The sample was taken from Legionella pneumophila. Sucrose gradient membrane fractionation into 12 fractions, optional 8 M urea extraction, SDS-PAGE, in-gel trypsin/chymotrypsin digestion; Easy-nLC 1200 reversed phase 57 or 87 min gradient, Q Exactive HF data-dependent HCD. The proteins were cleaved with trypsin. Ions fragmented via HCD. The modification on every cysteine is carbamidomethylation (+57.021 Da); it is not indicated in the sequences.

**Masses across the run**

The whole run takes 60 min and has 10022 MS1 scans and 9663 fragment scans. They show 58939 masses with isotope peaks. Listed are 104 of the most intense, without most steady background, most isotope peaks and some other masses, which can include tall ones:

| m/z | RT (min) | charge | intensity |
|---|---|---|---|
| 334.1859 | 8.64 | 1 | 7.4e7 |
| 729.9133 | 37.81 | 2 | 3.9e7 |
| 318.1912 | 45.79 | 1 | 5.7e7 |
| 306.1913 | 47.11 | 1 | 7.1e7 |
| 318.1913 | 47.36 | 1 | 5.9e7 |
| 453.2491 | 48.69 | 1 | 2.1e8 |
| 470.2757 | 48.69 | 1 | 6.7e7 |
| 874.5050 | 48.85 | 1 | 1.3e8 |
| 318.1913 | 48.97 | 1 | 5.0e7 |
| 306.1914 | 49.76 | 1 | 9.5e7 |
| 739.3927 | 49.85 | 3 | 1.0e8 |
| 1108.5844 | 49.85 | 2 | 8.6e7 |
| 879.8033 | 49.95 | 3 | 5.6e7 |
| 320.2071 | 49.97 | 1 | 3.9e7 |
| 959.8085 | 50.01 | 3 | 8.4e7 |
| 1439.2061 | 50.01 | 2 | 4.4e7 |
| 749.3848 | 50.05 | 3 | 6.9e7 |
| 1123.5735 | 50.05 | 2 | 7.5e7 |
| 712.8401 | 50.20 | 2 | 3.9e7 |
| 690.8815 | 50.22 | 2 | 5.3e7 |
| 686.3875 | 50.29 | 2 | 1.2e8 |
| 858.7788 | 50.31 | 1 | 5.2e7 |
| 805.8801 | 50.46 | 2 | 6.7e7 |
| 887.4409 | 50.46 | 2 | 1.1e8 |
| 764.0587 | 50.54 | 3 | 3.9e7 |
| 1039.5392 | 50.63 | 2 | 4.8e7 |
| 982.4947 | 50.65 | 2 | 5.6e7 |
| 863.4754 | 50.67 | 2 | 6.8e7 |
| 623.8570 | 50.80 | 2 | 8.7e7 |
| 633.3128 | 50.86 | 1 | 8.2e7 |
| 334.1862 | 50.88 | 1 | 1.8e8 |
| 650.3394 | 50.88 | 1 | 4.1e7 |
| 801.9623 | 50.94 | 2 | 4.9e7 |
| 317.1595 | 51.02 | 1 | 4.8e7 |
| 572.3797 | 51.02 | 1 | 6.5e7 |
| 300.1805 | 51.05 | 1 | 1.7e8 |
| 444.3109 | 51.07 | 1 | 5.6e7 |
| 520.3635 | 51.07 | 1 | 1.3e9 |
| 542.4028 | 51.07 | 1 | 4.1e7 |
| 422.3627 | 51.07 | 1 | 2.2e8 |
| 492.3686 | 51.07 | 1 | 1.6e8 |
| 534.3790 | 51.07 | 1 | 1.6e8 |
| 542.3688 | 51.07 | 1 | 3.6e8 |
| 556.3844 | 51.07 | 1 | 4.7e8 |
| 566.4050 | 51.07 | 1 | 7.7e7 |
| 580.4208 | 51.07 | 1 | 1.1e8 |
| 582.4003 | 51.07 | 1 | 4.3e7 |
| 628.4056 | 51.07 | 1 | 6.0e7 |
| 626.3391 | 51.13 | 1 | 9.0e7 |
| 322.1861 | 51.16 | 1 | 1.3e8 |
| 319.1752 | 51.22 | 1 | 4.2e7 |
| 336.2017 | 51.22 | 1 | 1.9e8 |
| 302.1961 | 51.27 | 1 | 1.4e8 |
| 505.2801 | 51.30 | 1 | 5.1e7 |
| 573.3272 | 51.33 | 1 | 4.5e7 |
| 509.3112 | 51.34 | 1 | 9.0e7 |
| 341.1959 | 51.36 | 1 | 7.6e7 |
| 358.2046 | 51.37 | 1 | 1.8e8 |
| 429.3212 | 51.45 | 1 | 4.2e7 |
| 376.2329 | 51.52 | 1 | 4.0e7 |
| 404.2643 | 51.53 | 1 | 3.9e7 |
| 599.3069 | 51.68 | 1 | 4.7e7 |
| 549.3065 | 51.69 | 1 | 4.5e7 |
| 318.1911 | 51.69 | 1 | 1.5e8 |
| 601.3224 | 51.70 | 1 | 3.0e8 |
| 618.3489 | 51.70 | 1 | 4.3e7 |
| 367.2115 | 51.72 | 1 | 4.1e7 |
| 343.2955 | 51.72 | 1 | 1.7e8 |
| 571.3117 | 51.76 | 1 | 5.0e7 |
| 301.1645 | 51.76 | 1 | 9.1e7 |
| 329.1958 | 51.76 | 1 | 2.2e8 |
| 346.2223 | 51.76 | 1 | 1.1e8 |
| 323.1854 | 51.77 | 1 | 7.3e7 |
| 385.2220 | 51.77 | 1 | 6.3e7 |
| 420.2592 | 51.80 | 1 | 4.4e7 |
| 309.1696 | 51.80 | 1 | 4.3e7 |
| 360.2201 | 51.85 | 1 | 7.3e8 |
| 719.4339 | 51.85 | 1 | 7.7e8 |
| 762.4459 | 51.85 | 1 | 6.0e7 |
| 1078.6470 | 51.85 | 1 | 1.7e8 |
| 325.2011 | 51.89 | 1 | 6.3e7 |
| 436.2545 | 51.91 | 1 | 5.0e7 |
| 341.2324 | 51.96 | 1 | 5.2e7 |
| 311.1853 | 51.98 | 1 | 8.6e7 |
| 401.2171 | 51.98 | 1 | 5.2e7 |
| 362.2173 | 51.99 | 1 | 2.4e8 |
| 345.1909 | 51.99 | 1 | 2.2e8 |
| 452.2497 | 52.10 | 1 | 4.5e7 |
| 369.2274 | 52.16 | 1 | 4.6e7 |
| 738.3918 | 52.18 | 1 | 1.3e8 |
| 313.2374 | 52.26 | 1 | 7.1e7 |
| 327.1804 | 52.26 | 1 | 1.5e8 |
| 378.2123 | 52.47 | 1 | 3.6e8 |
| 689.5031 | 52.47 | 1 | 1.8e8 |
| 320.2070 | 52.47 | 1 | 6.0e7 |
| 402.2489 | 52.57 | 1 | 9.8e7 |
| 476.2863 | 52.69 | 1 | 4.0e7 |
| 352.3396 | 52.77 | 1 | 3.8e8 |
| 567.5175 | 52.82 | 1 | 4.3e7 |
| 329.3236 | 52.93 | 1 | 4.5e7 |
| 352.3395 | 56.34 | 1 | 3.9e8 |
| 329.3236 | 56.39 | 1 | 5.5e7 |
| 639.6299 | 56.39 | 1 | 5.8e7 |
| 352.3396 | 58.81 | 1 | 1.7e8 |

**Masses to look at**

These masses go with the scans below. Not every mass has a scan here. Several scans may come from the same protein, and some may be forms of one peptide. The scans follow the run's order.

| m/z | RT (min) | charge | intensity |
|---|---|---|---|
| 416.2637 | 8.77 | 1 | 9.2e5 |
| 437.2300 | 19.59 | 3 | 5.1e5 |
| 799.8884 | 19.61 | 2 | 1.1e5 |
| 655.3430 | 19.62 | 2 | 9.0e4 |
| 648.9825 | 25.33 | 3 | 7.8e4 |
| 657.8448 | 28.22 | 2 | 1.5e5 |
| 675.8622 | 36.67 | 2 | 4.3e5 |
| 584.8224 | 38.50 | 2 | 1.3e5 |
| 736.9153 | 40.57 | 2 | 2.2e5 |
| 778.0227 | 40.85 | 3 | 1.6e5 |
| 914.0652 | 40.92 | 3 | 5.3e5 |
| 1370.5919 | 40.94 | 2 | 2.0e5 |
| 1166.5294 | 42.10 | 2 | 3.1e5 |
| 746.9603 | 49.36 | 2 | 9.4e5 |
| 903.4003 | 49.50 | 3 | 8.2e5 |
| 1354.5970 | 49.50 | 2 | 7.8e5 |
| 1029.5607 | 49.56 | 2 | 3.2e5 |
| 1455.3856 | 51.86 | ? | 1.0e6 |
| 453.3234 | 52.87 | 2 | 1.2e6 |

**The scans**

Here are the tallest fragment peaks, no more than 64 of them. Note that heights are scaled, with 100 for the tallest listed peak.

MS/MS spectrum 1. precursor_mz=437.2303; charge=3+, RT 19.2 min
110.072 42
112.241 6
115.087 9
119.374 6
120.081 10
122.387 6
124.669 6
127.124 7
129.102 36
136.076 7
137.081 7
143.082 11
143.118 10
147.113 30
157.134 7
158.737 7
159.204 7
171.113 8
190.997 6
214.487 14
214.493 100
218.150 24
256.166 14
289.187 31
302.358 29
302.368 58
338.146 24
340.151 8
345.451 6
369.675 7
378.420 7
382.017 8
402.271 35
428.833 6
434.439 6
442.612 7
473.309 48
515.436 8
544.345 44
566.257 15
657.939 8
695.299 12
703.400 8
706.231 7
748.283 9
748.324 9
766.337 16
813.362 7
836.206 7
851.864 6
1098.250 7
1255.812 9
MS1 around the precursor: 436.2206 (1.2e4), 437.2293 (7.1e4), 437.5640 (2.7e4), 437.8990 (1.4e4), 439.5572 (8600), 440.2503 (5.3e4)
Likeliest peptide: AEHLDEAAALAAK
ID confidence: firm, 99%
From: ATP synthase epsilon chain (atpC, Q5ZRA2)
Fragment assignments: 147.113 y1 +K, 218.150 y2 +A, 289.187 y3 +A, 402.271 y4 +L, 473.309 y5 +A, 544.345 y6 +A, 338.146 b3 +AEH, 566.257 b5 +LD, 695.299 b6 +E, 766.337 b7 +A, 129.102 y1-H2O, 748.324 b7-H2O, 256.166 internal AAL, 110.072 imm(H)

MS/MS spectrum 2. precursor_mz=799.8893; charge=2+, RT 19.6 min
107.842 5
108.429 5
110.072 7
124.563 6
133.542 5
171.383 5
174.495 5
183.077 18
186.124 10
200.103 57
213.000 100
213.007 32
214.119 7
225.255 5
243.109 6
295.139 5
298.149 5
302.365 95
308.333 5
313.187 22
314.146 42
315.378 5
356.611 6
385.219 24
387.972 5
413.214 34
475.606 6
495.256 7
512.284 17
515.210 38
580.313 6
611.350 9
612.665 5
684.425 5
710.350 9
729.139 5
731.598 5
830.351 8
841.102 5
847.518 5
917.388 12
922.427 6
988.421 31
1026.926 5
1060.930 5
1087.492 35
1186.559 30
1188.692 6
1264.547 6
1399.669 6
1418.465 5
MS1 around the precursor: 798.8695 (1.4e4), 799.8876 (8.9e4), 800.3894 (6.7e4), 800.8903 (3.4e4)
Likeliest peptide: AQNVVVASESVHTEE
ID confidence: firm, 99%
From: Cold shock domain-containing protein (C3928_06200, A0A2S6F8A8)
Fragment assignments: 515.210 y4, 830.351 y7 +ESV, 917.388 y8 +S, 988.421 y9 +A, 1087.492 y10 +V, 1186.559 y11 +V, 1399.669 y13 +NV, 200.103 b2 +AQ, 314.146 b3 +N, 413.214 b4 +V, 512.284 b5 +V, 611.350 b6 +V, 183.077 b2-NH3, 495.256 b5-NH3, 385.219 a4, 186.124 internal NV-CO, 214.119 internal NV, 243.109 internal QN, 313.187 internal NVV, 110.072 imm(H)

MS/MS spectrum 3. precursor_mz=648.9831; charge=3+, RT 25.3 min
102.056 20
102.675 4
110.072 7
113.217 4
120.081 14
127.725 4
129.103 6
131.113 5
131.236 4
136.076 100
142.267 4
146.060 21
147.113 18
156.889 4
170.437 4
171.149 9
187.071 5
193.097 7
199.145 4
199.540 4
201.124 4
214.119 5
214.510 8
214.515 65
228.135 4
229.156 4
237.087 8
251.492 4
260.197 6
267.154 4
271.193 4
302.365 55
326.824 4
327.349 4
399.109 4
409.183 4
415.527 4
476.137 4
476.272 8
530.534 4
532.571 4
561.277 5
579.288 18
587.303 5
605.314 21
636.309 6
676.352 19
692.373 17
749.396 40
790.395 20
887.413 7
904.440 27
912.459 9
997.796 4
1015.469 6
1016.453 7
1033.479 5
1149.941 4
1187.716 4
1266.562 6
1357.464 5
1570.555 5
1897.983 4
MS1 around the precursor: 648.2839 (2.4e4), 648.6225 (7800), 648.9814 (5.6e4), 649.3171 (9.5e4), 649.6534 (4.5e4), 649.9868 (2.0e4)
Likeliest peptide: IGHGVDIGYENNAEDTLK
ID confidence: firm, 99%
From: adenosine deaminase (JBK99_07790, A0AAN5Q3M2)
Fragment assignments: 147.113 y1 +K, 260.197 y2 +L, 476.272 y4 +DT, 605.314 y5 +E, 676.352 y6 +A, 790.395 y7 +N, 904.440 y8 +N, 1033.479 y9 +E, 579.288 b6, 692.373 b7 +I, 749.396 b8 +G, 912.459 b9 +Y, 129.103 y1-H2O, 587.303 y5-H2O, 887.413 y8-NH3, 1015.469 y9-H2O, 1016.453 y9-NH3, 561.277 b6-H2O, 409.183 internal HGVD, 102.056 imm(E), 110.072 imm(H), 136.076 imm(Y)

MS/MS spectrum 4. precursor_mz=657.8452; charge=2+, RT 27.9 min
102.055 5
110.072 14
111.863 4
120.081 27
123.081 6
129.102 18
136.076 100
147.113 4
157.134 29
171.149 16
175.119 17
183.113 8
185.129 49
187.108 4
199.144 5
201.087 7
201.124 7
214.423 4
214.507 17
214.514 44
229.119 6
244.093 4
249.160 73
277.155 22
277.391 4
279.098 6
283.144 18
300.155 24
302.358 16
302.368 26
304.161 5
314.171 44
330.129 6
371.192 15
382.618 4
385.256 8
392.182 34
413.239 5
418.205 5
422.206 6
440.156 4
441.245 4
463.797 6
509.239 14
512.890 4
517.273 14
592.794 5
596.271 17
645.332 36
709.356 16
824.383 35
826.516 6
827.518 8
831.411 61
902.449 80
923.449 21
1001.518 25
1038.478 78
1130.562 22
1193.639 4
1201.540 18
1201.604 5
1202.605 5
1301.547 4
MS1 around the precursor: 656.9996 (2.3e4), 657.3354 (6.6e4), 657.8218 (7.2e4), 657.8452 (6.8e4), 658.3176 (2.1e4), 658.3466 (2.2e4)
Likeliest peptide: IAEVAWQVNER
ID confidence: firm, 99%
From: ATP-dependent protease ATPase subunit HslU (hslU, Q5ZXU0)
Fragment assignments: 175.119 y1 +R, 304.161 y2 +E, 418.205 y3 +N, 517.273 y4 +V, 645.332 y5 +Q, 831.411 y6 +W, 902.449 y7 +A, 1001.518 y8 +V, 1130.562 y9 +E, 1201.604 y10 +A, 185.129 b2 +IA, 314.171 b3 +E, 413.239 b4 +V, 592.794 y10-NH3^2, 157.134 a2, 300.155 internal AEV, 371.192 internal AEVA, 102.055 imm(E), 1202.605 y10 13C
Probable co-eluting peptide: IYDVDLSSGSMK, 2+, precursor 657.82. Ions: 147.113 y1, 277.155 b2, 392.182 b3, 422.206 y4, 509.239 y5, 596.271 y6, 709.356 y7, 824.383 y8, 923.449 y9, 1038.478 y10, 1201.540 y11

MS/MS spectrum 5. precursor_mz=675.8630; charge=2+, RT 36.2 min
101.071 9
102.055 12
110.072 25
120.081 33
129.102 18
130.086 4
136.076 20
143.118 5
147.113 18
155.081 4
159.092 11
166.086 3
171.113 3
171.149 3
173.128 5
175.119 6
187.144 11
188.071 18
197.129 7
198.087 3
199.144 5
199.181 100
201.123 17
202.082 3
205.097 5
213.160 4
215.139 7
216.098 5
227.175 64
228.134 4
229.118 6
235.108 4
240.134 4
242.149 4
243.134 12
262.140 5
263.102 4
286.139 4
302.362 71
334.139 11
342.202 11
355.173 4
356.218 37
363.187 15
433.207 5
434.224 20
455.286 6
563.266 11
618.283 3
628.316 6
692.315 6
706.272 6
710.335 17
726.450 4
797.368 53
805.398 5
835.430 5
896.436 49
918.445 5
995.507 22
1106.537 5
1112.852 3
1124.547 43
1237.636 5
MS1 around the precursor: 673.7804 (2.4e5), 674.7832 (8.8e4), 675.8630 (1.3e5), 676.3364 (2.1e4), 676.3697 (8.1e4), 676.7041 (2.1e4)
Likeliest peptide: LLEVVSFEATDK
ID confidence: firm, 99%
From: ATP-dependent protease ATPase subunit HslU (hslU, Q5ZXU0)
Fragment assignments: 147.113 y1 +K, 262.140 y2 +D, 363.187 y3 +T, 434.224 y4 +A, 563.266 y5 +E, 710.335 y6 +F, 797.368 y7 +S, 896.436 y8 +V, 995.507 y9 +V, 1124.547 y10 +E, 1237.636 y11 +L, 227.175 b2 +LL, 356.218 b3 +E, 455.286 b4 +V, 129.102 y1-H2O, 130.086 y1-NH3, 1106.537 y10-H2O, 199.181 a2, 171.149 internal VV-CO, 199.144 internal VV, 201.123 internal EV-CO, 215.139 internal LE-CO, 229.118 internal EV, 235.108 internal SF, 243.134 internal LE, 342.202 internal LEV, 102.055 imm(E), 120.081 imm(F)

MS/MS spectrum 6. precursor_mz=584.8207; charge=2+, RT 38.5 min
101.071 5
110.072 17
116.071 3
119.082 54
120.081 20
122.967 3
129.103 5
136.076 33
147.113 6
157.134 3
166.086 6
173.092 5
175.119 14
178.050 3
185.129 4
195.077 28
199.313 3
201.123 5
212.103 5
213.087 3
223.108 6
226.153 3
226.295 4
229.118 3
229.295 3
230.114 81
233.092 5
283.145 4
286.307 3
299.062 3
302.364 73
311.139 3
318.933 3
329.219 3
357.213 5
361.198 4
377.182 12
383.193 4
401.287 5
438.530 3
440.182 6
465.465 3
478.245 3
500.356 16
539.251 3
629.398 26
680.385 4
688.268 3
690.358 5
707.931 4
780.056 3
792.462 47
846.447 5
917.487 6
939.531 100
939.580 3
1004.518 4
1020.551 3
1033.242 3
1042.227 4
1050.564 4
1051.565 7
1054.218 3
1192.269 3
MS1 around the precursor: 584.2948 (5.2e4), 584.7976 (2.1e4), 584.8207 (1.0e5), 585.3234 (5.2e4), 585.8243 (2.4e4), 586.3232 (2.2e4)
Likeliest peptide: TQFYEVILR
ID confidence: firm, 99%
From: Type 4 apparatus protein DotZ (dotZ, Q5ZV91)
Fragment assignments: 175.119 y1 +R, 401.287 y3 +IL, 500.356 y4 +V, 629.398 y5 +E, 792.462 y6 +Y, 939.531 y7 +F, 230.114 b2 +TQ, 377.182 b3 +F, 1050.564 y8-NH3, 212.103 b2-H2O, 213.087 b2-NH3, 201.123 internal EV-CO, 229.118 internal EV, 283.145 internal FY-CO, 311.139 internal FY, 440.182 internal FYE, 539.251 internal FYEV, 101.071 imm(Q), 120.081 imm(F), 136.076 imm(Y)

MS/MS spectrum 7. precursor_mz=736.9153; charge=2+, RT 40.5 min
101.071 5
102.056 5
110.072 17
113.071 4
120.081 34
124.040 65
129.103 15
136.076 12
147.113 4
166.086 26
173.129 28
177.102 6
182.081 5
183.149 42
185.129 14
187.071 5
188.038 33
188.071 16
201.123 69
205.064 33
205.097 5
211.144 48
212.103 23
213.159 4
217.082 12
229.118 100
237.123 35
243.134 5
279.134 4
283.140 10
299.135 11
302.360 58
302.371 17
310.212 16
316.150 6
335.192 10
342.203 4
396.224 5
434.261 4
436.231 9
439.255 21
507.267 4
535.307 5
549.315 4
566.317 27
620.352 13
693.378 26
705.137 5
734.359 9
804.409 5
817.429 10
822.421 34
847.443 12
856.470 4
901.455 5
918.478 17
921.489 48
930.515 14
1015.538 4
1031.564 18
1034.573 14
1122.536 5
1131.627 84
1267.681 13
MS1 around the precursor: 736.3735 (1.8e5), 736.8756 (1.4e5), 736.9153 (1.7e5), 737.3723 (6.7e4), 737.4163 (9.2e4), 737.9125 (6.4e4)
Likeliest peptide: DLLPLVEGTTVSTK
ID confidence: firm, 99%
From: ATP-dependent protease ATPase subunit HslU (hslU, Q5ZXU0)
Fragment assignments: 147.113 y1 +K, 335.192 y3 +ST, 434.261 y4 +V, 535.307 y5 +T, 693.378 y7 +GT, 822.421 y8 +E, 921.489 y9 +V, 1034.573 y10 +L, 1131.627 y11 +P, 566.317 y11^2, 229.118 b2 +DL, 342.203 b3 +L, 439.255 b4 +P, 129.103 y1-H2O, 804.409 y8-H2O, 201.123 a2, 310.212 internal PLV, 102.056 imm(E)

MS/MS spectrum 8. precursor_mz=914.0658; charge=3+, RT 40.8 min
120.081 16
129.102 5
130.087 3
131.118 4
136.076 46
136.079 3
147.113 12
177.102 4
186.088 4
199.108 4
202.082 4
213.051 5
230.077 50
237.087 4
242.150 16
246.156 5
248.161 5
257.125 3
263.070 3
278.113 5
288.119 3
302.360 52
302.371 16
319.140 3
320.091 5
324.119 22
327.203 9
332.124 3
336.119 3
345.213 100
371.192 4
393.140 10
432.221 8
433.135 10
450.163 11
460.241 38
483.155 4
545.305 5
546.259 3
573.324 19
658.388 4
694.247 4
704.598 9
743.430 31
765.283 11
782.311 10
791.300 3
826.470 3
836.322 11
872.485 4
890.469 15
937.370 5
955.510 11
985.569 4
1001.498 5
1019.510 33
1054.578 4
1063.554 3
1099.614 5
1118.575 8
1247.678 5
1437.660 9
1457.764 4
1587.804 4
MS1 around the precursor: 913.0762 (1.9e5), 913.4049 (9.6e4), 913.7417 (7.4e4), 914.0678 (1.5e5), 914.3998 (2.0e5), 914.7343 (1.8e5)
Likeliest peptide: DNYGFNAATGEYGDM(+15.99)VEM(+15.99)GILDPTK
ID confidence: firm, 99%
From: Chaperonin GroEL (groEL, Q5ZXP3)
Fragment assignments: 147.113 y1 +K, 248.161 y2 +T, 345.213 y3 +P, 460.241 y4 +D, 573.324 y5 +L, 743.430 y7 +GI, 890.469 y8 +M(+15.99), 1019.510 y9 +E, 1118.575 y10 +V, 1437.660 y13 +GDM(+15.99), 230.077 b2 +DN, 393.140 b3 +Y, 450.163 b4 +G, 782.311 b7 +FNA, 129.102 y1-H2O, 130.087 y1-NH3, 327.203 y3-H2O, 826.470 y8-CH4SO, 955.510 y9-CH4SO, 1001.498 y9-H2O, 1054.578 y10-CH4SO, 213.051 b2-NH3, 433.135 b4-NH3, 694.247 b6-NH3, 765.283 b7-NH3, 836.322 b8-NH3, 937.370 b9-NH3, 202.082 a2, 186.088 internal NA, 199.108 internal PT, 257.125 internal NAA, 263.070 internal DM(+15.99), 278.113 internal NY, 288.119 internal TGE, 319.140 internal GFN, 320.091 internal GDM(+15.99), 336.119 internal YGD, 483.155 internal YGDM(+15.99), 120.081 imm(F), 136.076 imm(Y)

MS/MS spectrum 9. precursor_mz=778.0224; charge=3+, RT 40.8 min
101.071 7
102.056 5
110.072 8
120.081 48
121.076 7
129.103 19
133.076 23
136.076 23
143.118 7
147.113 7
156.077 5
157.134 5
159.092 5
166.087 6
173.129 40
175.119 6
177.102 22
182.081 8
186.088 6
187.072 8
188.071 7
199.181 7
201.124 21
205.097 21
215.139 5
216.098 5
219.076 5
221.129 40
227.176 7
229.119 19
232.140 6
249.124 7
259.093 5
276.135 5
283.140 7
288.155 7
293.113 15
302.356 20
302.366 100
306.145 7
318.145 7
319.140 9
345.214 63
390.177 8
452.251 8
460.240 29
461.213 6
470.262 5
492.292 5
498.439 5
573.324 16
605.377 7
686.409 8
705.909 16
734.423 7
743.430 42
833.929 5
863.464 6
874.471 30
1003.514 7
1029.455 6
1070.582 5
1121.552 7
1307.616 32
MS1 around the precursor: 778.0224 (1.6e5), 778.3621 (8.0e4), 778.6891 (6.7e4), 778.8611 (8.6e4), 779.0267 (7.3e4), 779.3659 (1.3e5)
Against scan 8, this peptide measures about 408.13 Da lighter. Recurring here: that scan's y1, y3, y4, y5 and y7.
Likeliest peptide: GFNAATGEYGDM(+15.99)VEMGILDPTK
ID confidence: firm, 99%
From: Chaperonin GroEL (groEL, Q5ZXP3)
Fragment assignments: 147.113 y1 +K, 345.214 y3 +PT, 460.240 y4 +D, 573.324 y5 +L, 686.409 y6 +I, 743.430 y7 +G, 874.471 y8 +M, 1003.514 y9 +E, 205.097 b2 +GF, 319.140 b3 +N, 390.177 b4 +A, 461.213 b5 +A, 129.103 y1-H2O, 177.102 a2, 102.056 imm(E), 120.081 imm(F), 136.076 imm(Y)

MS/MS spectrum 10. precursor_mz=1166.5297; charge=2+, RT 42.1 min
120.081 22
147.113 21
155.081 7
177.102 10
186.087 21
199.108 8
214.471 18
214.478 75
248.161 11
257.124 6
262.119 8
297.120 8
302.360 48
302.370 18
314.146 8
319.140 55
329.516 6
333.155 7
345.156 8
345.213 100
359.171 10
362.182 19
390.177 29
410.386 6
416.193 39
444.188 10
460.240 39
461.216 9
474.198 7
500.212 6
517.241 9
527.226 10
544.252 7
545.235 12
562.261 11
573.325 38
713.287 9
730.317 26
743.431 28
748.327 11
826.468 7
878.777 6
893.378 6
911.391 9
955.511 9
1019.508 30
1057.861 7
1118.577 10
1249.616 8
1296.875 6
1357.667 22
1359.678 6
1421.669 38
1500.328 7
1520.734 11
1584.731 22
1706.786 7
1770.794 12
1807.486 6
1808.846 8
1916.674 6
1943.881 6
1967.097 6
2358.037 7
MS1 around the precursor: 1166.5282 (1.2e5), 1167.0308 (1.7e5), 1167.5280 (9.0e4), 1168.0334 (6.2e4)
The same neutral mass as scan 9, at another charge. A modification may sit on another residue here, which would move the fragments between the two sites. Recurring here: scan 9's b3, b4, b5, y1, y3, y4, y5 and y7.
Likeliest peptide: GFNAATGEYGDMVEM(+15.99)GILDPTK
ID confidence: firm, 99%
From: Chaperonin GroEL (groEL, Q5ZXP3)
Fragment assignments: 147.113 y1 +K, 248.161 y2 +T, 345.213 y3 +P, 460.240 y4 +D, 573.325 y5 +L, 743.431 y7 +GI, 1019.508 y9 +EM(+15.99), 1118.577 y10 +V, 1249.616 y11 +M, 1421.669 y13 +GD, 1584.731 y14 +Y, 1770.794 y16 +GE, 319.140 b3 +GFN, 390.177 b4 +A, 461.216 b5 +A, 562.261 b6 +T, 748.327 b8 +GE, 911.391 b9 +Y, 826.468 y8-CH4SO, 955.511 y9-CH4SO, 1357.667 y13-CH4SO, 1520.734 y14-CH4SO, 1706.786 y16-CH4SO, 444.188 b5-NH3, 544.252 b6-H2O, 545.235 b6-NH3, 730.317 b8-H2O, 893.378 b9-H2O, 177.102 a2, 362.182 a4, 186.087 internal NA, 199.108 internal PT, 257.124 internal NAA, 262.119 internal FN, 333.155 internal FNA, 120.081 imm(F)

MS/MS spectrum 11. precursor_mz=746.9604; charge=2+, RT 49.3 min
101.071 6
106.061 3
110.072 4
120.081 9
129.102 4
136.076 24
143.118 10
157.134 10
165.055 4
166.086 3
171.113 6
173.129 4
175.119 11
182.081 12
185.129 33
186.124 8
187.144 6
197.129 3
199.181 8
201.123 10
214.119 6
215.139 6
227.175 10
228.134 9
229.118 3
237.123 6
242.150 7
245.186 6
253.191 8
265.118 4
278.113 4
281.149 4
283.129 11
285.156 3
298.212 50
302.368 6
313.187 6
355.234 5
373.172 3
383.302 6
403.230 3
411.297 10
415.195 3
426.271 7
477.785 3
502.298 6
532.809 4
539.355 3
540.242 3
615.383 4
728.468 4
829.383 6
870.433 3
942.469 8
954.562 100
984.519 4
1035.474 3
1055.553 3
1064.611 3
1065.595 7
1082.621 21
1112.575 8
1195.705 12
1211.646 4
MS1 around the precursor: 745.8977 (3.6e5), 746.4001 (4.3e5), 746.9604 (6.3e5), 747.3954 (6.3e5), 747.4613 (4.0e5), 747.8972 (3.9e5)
Likeliest peptide: ALLLQPELIVIDR
ID confidence: good, 85%
Could also be: AILLQPELIVIDR (speculative, 10%)
From: ABC transporter ATP-binding protein (JBJ86_06850, A0AAN5PIT4)
Fragment assignments (first sequence): 175.119 y1 +R, 403.230 y3 +ID, 502.298 y4 +V, 615.383 y5 +I, 728.468 y6 +L, 954.562 y8 +PE, 477.785 y8^2, 1082.621 y9 +Q, 1195.705 y10 +L, 185.129 b2 +AL, 298.212 b3 +L, 411.297 b4 +L, 539.355 b5 +Q, 1064.611 y9-H2O, 1065.595 y9-NH3, 532.809 y9-H2O^2, 157.134 a2, 383.302 a4, 199.181 internal LL-CO, 201.123 internal ID-CO, 227.175 internal LL, 229.118 internal ID, 242.150 internal LQ, 355.234 internal LLQ, 101.071 imm(Q)

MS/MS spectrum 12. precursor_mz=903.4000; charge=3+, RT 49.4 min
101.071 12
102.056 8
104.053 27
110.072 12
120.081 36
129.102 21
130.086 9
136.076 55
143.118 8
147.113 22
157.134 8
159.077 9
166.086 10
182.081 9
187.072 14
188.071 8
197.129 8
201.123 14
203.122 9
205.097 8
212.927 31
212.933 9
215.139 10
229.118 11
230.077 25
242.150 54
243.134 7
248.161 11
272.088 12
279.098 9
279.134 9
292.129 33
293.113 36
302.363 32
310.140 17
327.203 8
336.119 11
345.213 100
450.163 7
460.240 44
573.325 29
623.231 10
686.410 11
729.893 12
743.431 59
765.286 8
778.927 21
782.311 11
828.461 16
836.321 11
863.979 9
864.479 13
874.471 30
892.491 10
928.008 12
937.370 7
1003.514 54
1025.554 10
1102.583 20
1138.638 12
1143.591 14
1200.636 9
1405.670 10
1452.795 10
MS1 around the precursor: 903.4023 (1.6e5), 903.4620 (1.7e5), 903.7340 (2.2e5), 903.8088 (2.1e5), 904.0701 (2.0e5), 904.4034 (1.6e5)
Compared with scan 8, the neutral mass is about 32.00 Da lighter. The peaks in common include that scan's b4, b7, y1, y2, y3, y4, y5 and y7. Shifted by that mass: that scan's y13 to 1405.670.
Likeliest peptide: DNYGFNAATGEYGDMVEMGILDPTK
ID confidence: firm, 99%
From: Chaperonin GroEL (groEL, Q5ZXP3)
Fragment assignments: 147.113 y1 +K, 248.161 y2 +T, 345.213 y3 +P, 460.240 y4 +D, 573.325 y5 +L, 686.410 y6 +I, 743.431 y7 +G, 874.471 y8 +M, 1003.514 y9 +E, 1102.583 y10 +V, 1405.670 y13 +GDM, 230.077 b2 +DN, 450.163 b4 +YG, 782.311 b7 +FNA, 129.102 y1-H2O, 130.086 y1-NH3, 327.203 y3-H2O, 765.286 b7-NH3, 836.321 b8-NH3, 937.370 b9-NH3, 159.077 internal TG, 187.072 internal GE, 201.123 internal VE-CO, 205.097 internal GF, 229.118 internal VE, 293.113 internal EY, 336.119 internal YGD, 102.056 imm(E), 104.053 imm(M), 120.081 imm(F), 136.076 imm(Y)

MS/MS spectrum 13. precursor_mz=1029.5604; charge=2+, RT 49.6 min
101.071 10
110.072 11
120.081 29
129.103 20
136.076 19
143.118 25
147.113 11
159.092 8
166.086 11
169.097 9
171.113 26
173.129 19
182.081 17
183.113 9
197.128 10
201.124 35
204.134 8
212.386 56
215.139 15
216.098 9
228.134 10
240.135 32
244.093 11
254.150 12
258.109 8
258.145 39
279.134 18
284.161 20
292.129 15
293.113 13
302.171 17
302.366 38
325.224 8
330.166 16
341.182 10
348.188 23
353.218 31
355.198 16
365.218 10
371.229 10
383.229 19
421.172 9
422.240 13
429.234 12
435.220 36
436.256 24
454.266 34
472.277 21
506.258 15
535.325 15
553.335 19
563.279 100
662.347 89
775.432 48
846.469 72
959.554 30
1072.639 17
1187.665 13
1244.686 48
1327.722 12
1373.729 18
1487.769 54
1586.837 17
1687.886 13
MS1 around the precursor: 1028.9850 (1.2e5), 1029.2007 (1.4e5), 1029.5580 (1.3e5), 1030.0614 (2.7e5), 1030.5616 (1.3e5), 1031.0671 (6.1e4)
Likeliest peptide: AVSLTVNEGDLLAIVGASGSGK
ID confidence: firm, 99%
From: ABC transporter ATP-binding protein (JBJ86_03655, A0AAN5PHL4)
Fragment assignments: 147.113 y1 +K, 204.134 y2 +G, 348.188 y4 +GS, 435.220 y5 +S, 506.258 y6 +A, 563.279 y7 +G, 662.347 y8 +V, 775.432 y9 +I, 846.469 y10 +A, 959.554 y11 +L, 1072.639 y12 +L, 1187.665 y13 +D, 1244.686 y14 +G, 1373.729 y15 +E, 1487.769 y16 +N, 1586.837 y17 +V, 1687.886 y18 +T, 171.113 b2 +AV, 258.145 b3 +S, 371.229 b4 +L, 472.277 b5 +T, 129.103 y1-H2O, 240.135 b3-H2O, 353.218 b4-H2O, 454.266 b5-H2O, 553.335 b6-H2O, 143.118 a2, 173.129 internal SL-CO, 183.113 internal SL-H2O, 197.128 internal LT-H2O, 201.124 internal SL, 215.139 internal LT, 216.098 internal GAS, 228.134 internal VGA, 244.093 internal NE, 284.161 internal SLT-H2O, 302.171 internal SLT

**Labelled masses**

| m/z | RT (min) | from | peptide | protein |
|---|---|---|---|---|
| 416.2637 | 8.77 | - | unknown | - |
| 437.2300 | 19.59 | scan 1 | AEHLDEAAALAAK | atpC |
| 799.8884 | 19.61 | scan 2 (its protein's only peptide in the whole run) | AQNVVVASESVHTEE | Cold shock domain-containing protein (A0A2S6F8A8) (rests on one peptide) |
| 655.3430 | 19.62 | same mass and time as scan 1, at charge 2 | AEHLDEAAALAAK | atpC |
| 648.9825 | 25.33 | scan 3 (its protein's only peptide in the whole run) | IGHGVDIGYENNAEDTLK | adenosine deaminase (A0AAN5Q3M2) (rests on one peptide) |
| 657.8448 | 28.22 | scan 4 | IAEVAWQVNER | hslU |
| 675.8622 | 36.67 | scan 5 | LLEVVSFEATDK | hslU |
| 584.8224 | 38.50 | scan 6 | TQFYEVILR | dotZ |
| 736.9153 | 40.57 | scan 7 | DLLPLVEGTTVSTK | hslU |
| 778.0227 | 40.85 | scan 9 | GFNAATGEYGDM(+15.99)VEMGILDPTK | groEL |
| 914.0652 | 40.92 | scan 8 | DNYGFNAATGEYGDM(+15.99)VEM(+15.99)GILDPTK | groEL |
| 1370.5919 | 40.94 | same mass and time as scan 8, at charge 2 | DNYGFNAATGEYGDM(+15.99)VEM(+15.99)GILDPTK | groEL |
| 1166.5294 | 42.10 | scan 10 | GFNAATGEYGDMVEM(+15.99)GILDPTK | groEL |
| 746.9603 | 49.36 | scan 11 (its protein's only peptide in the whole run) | ALLLQPELIVIDR | ABC transporter ATP-binding protein (A0AAN5PIT4) (rests on one peptide) |
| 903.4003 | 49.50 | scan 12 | DNYGFNAATGEYGDMVEMGILDPTK | groEL |
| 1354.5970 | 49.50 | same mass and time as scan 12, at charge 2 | DNYGFNAATGEYGDMVEMGILDPTK | groEL |
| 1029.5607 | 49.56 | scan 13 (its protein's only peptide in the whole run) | AVSLTVNEGDLLAIVGASGSGK | ABC transporter ATP-binding protein (A0AAN5PHL4) (rests on one peptide) |
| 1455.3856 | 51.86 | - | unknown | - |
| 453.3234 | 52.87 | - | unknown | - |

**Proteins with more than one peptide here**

- Scans 4, 5 and 7: 3 peptides of ATP-dependent protease ATPase subunit HslU (hslU, Q5ZXU0). These scans cover residues 278-291, 374-384 and 400-411 of its 441 residues.
- Scans 8, 9, 10 and 12: 2 peptides of Chaperonin GroEL (groEL, Q5ZXP3). These scans cover residues 473-497 of its 548 residues.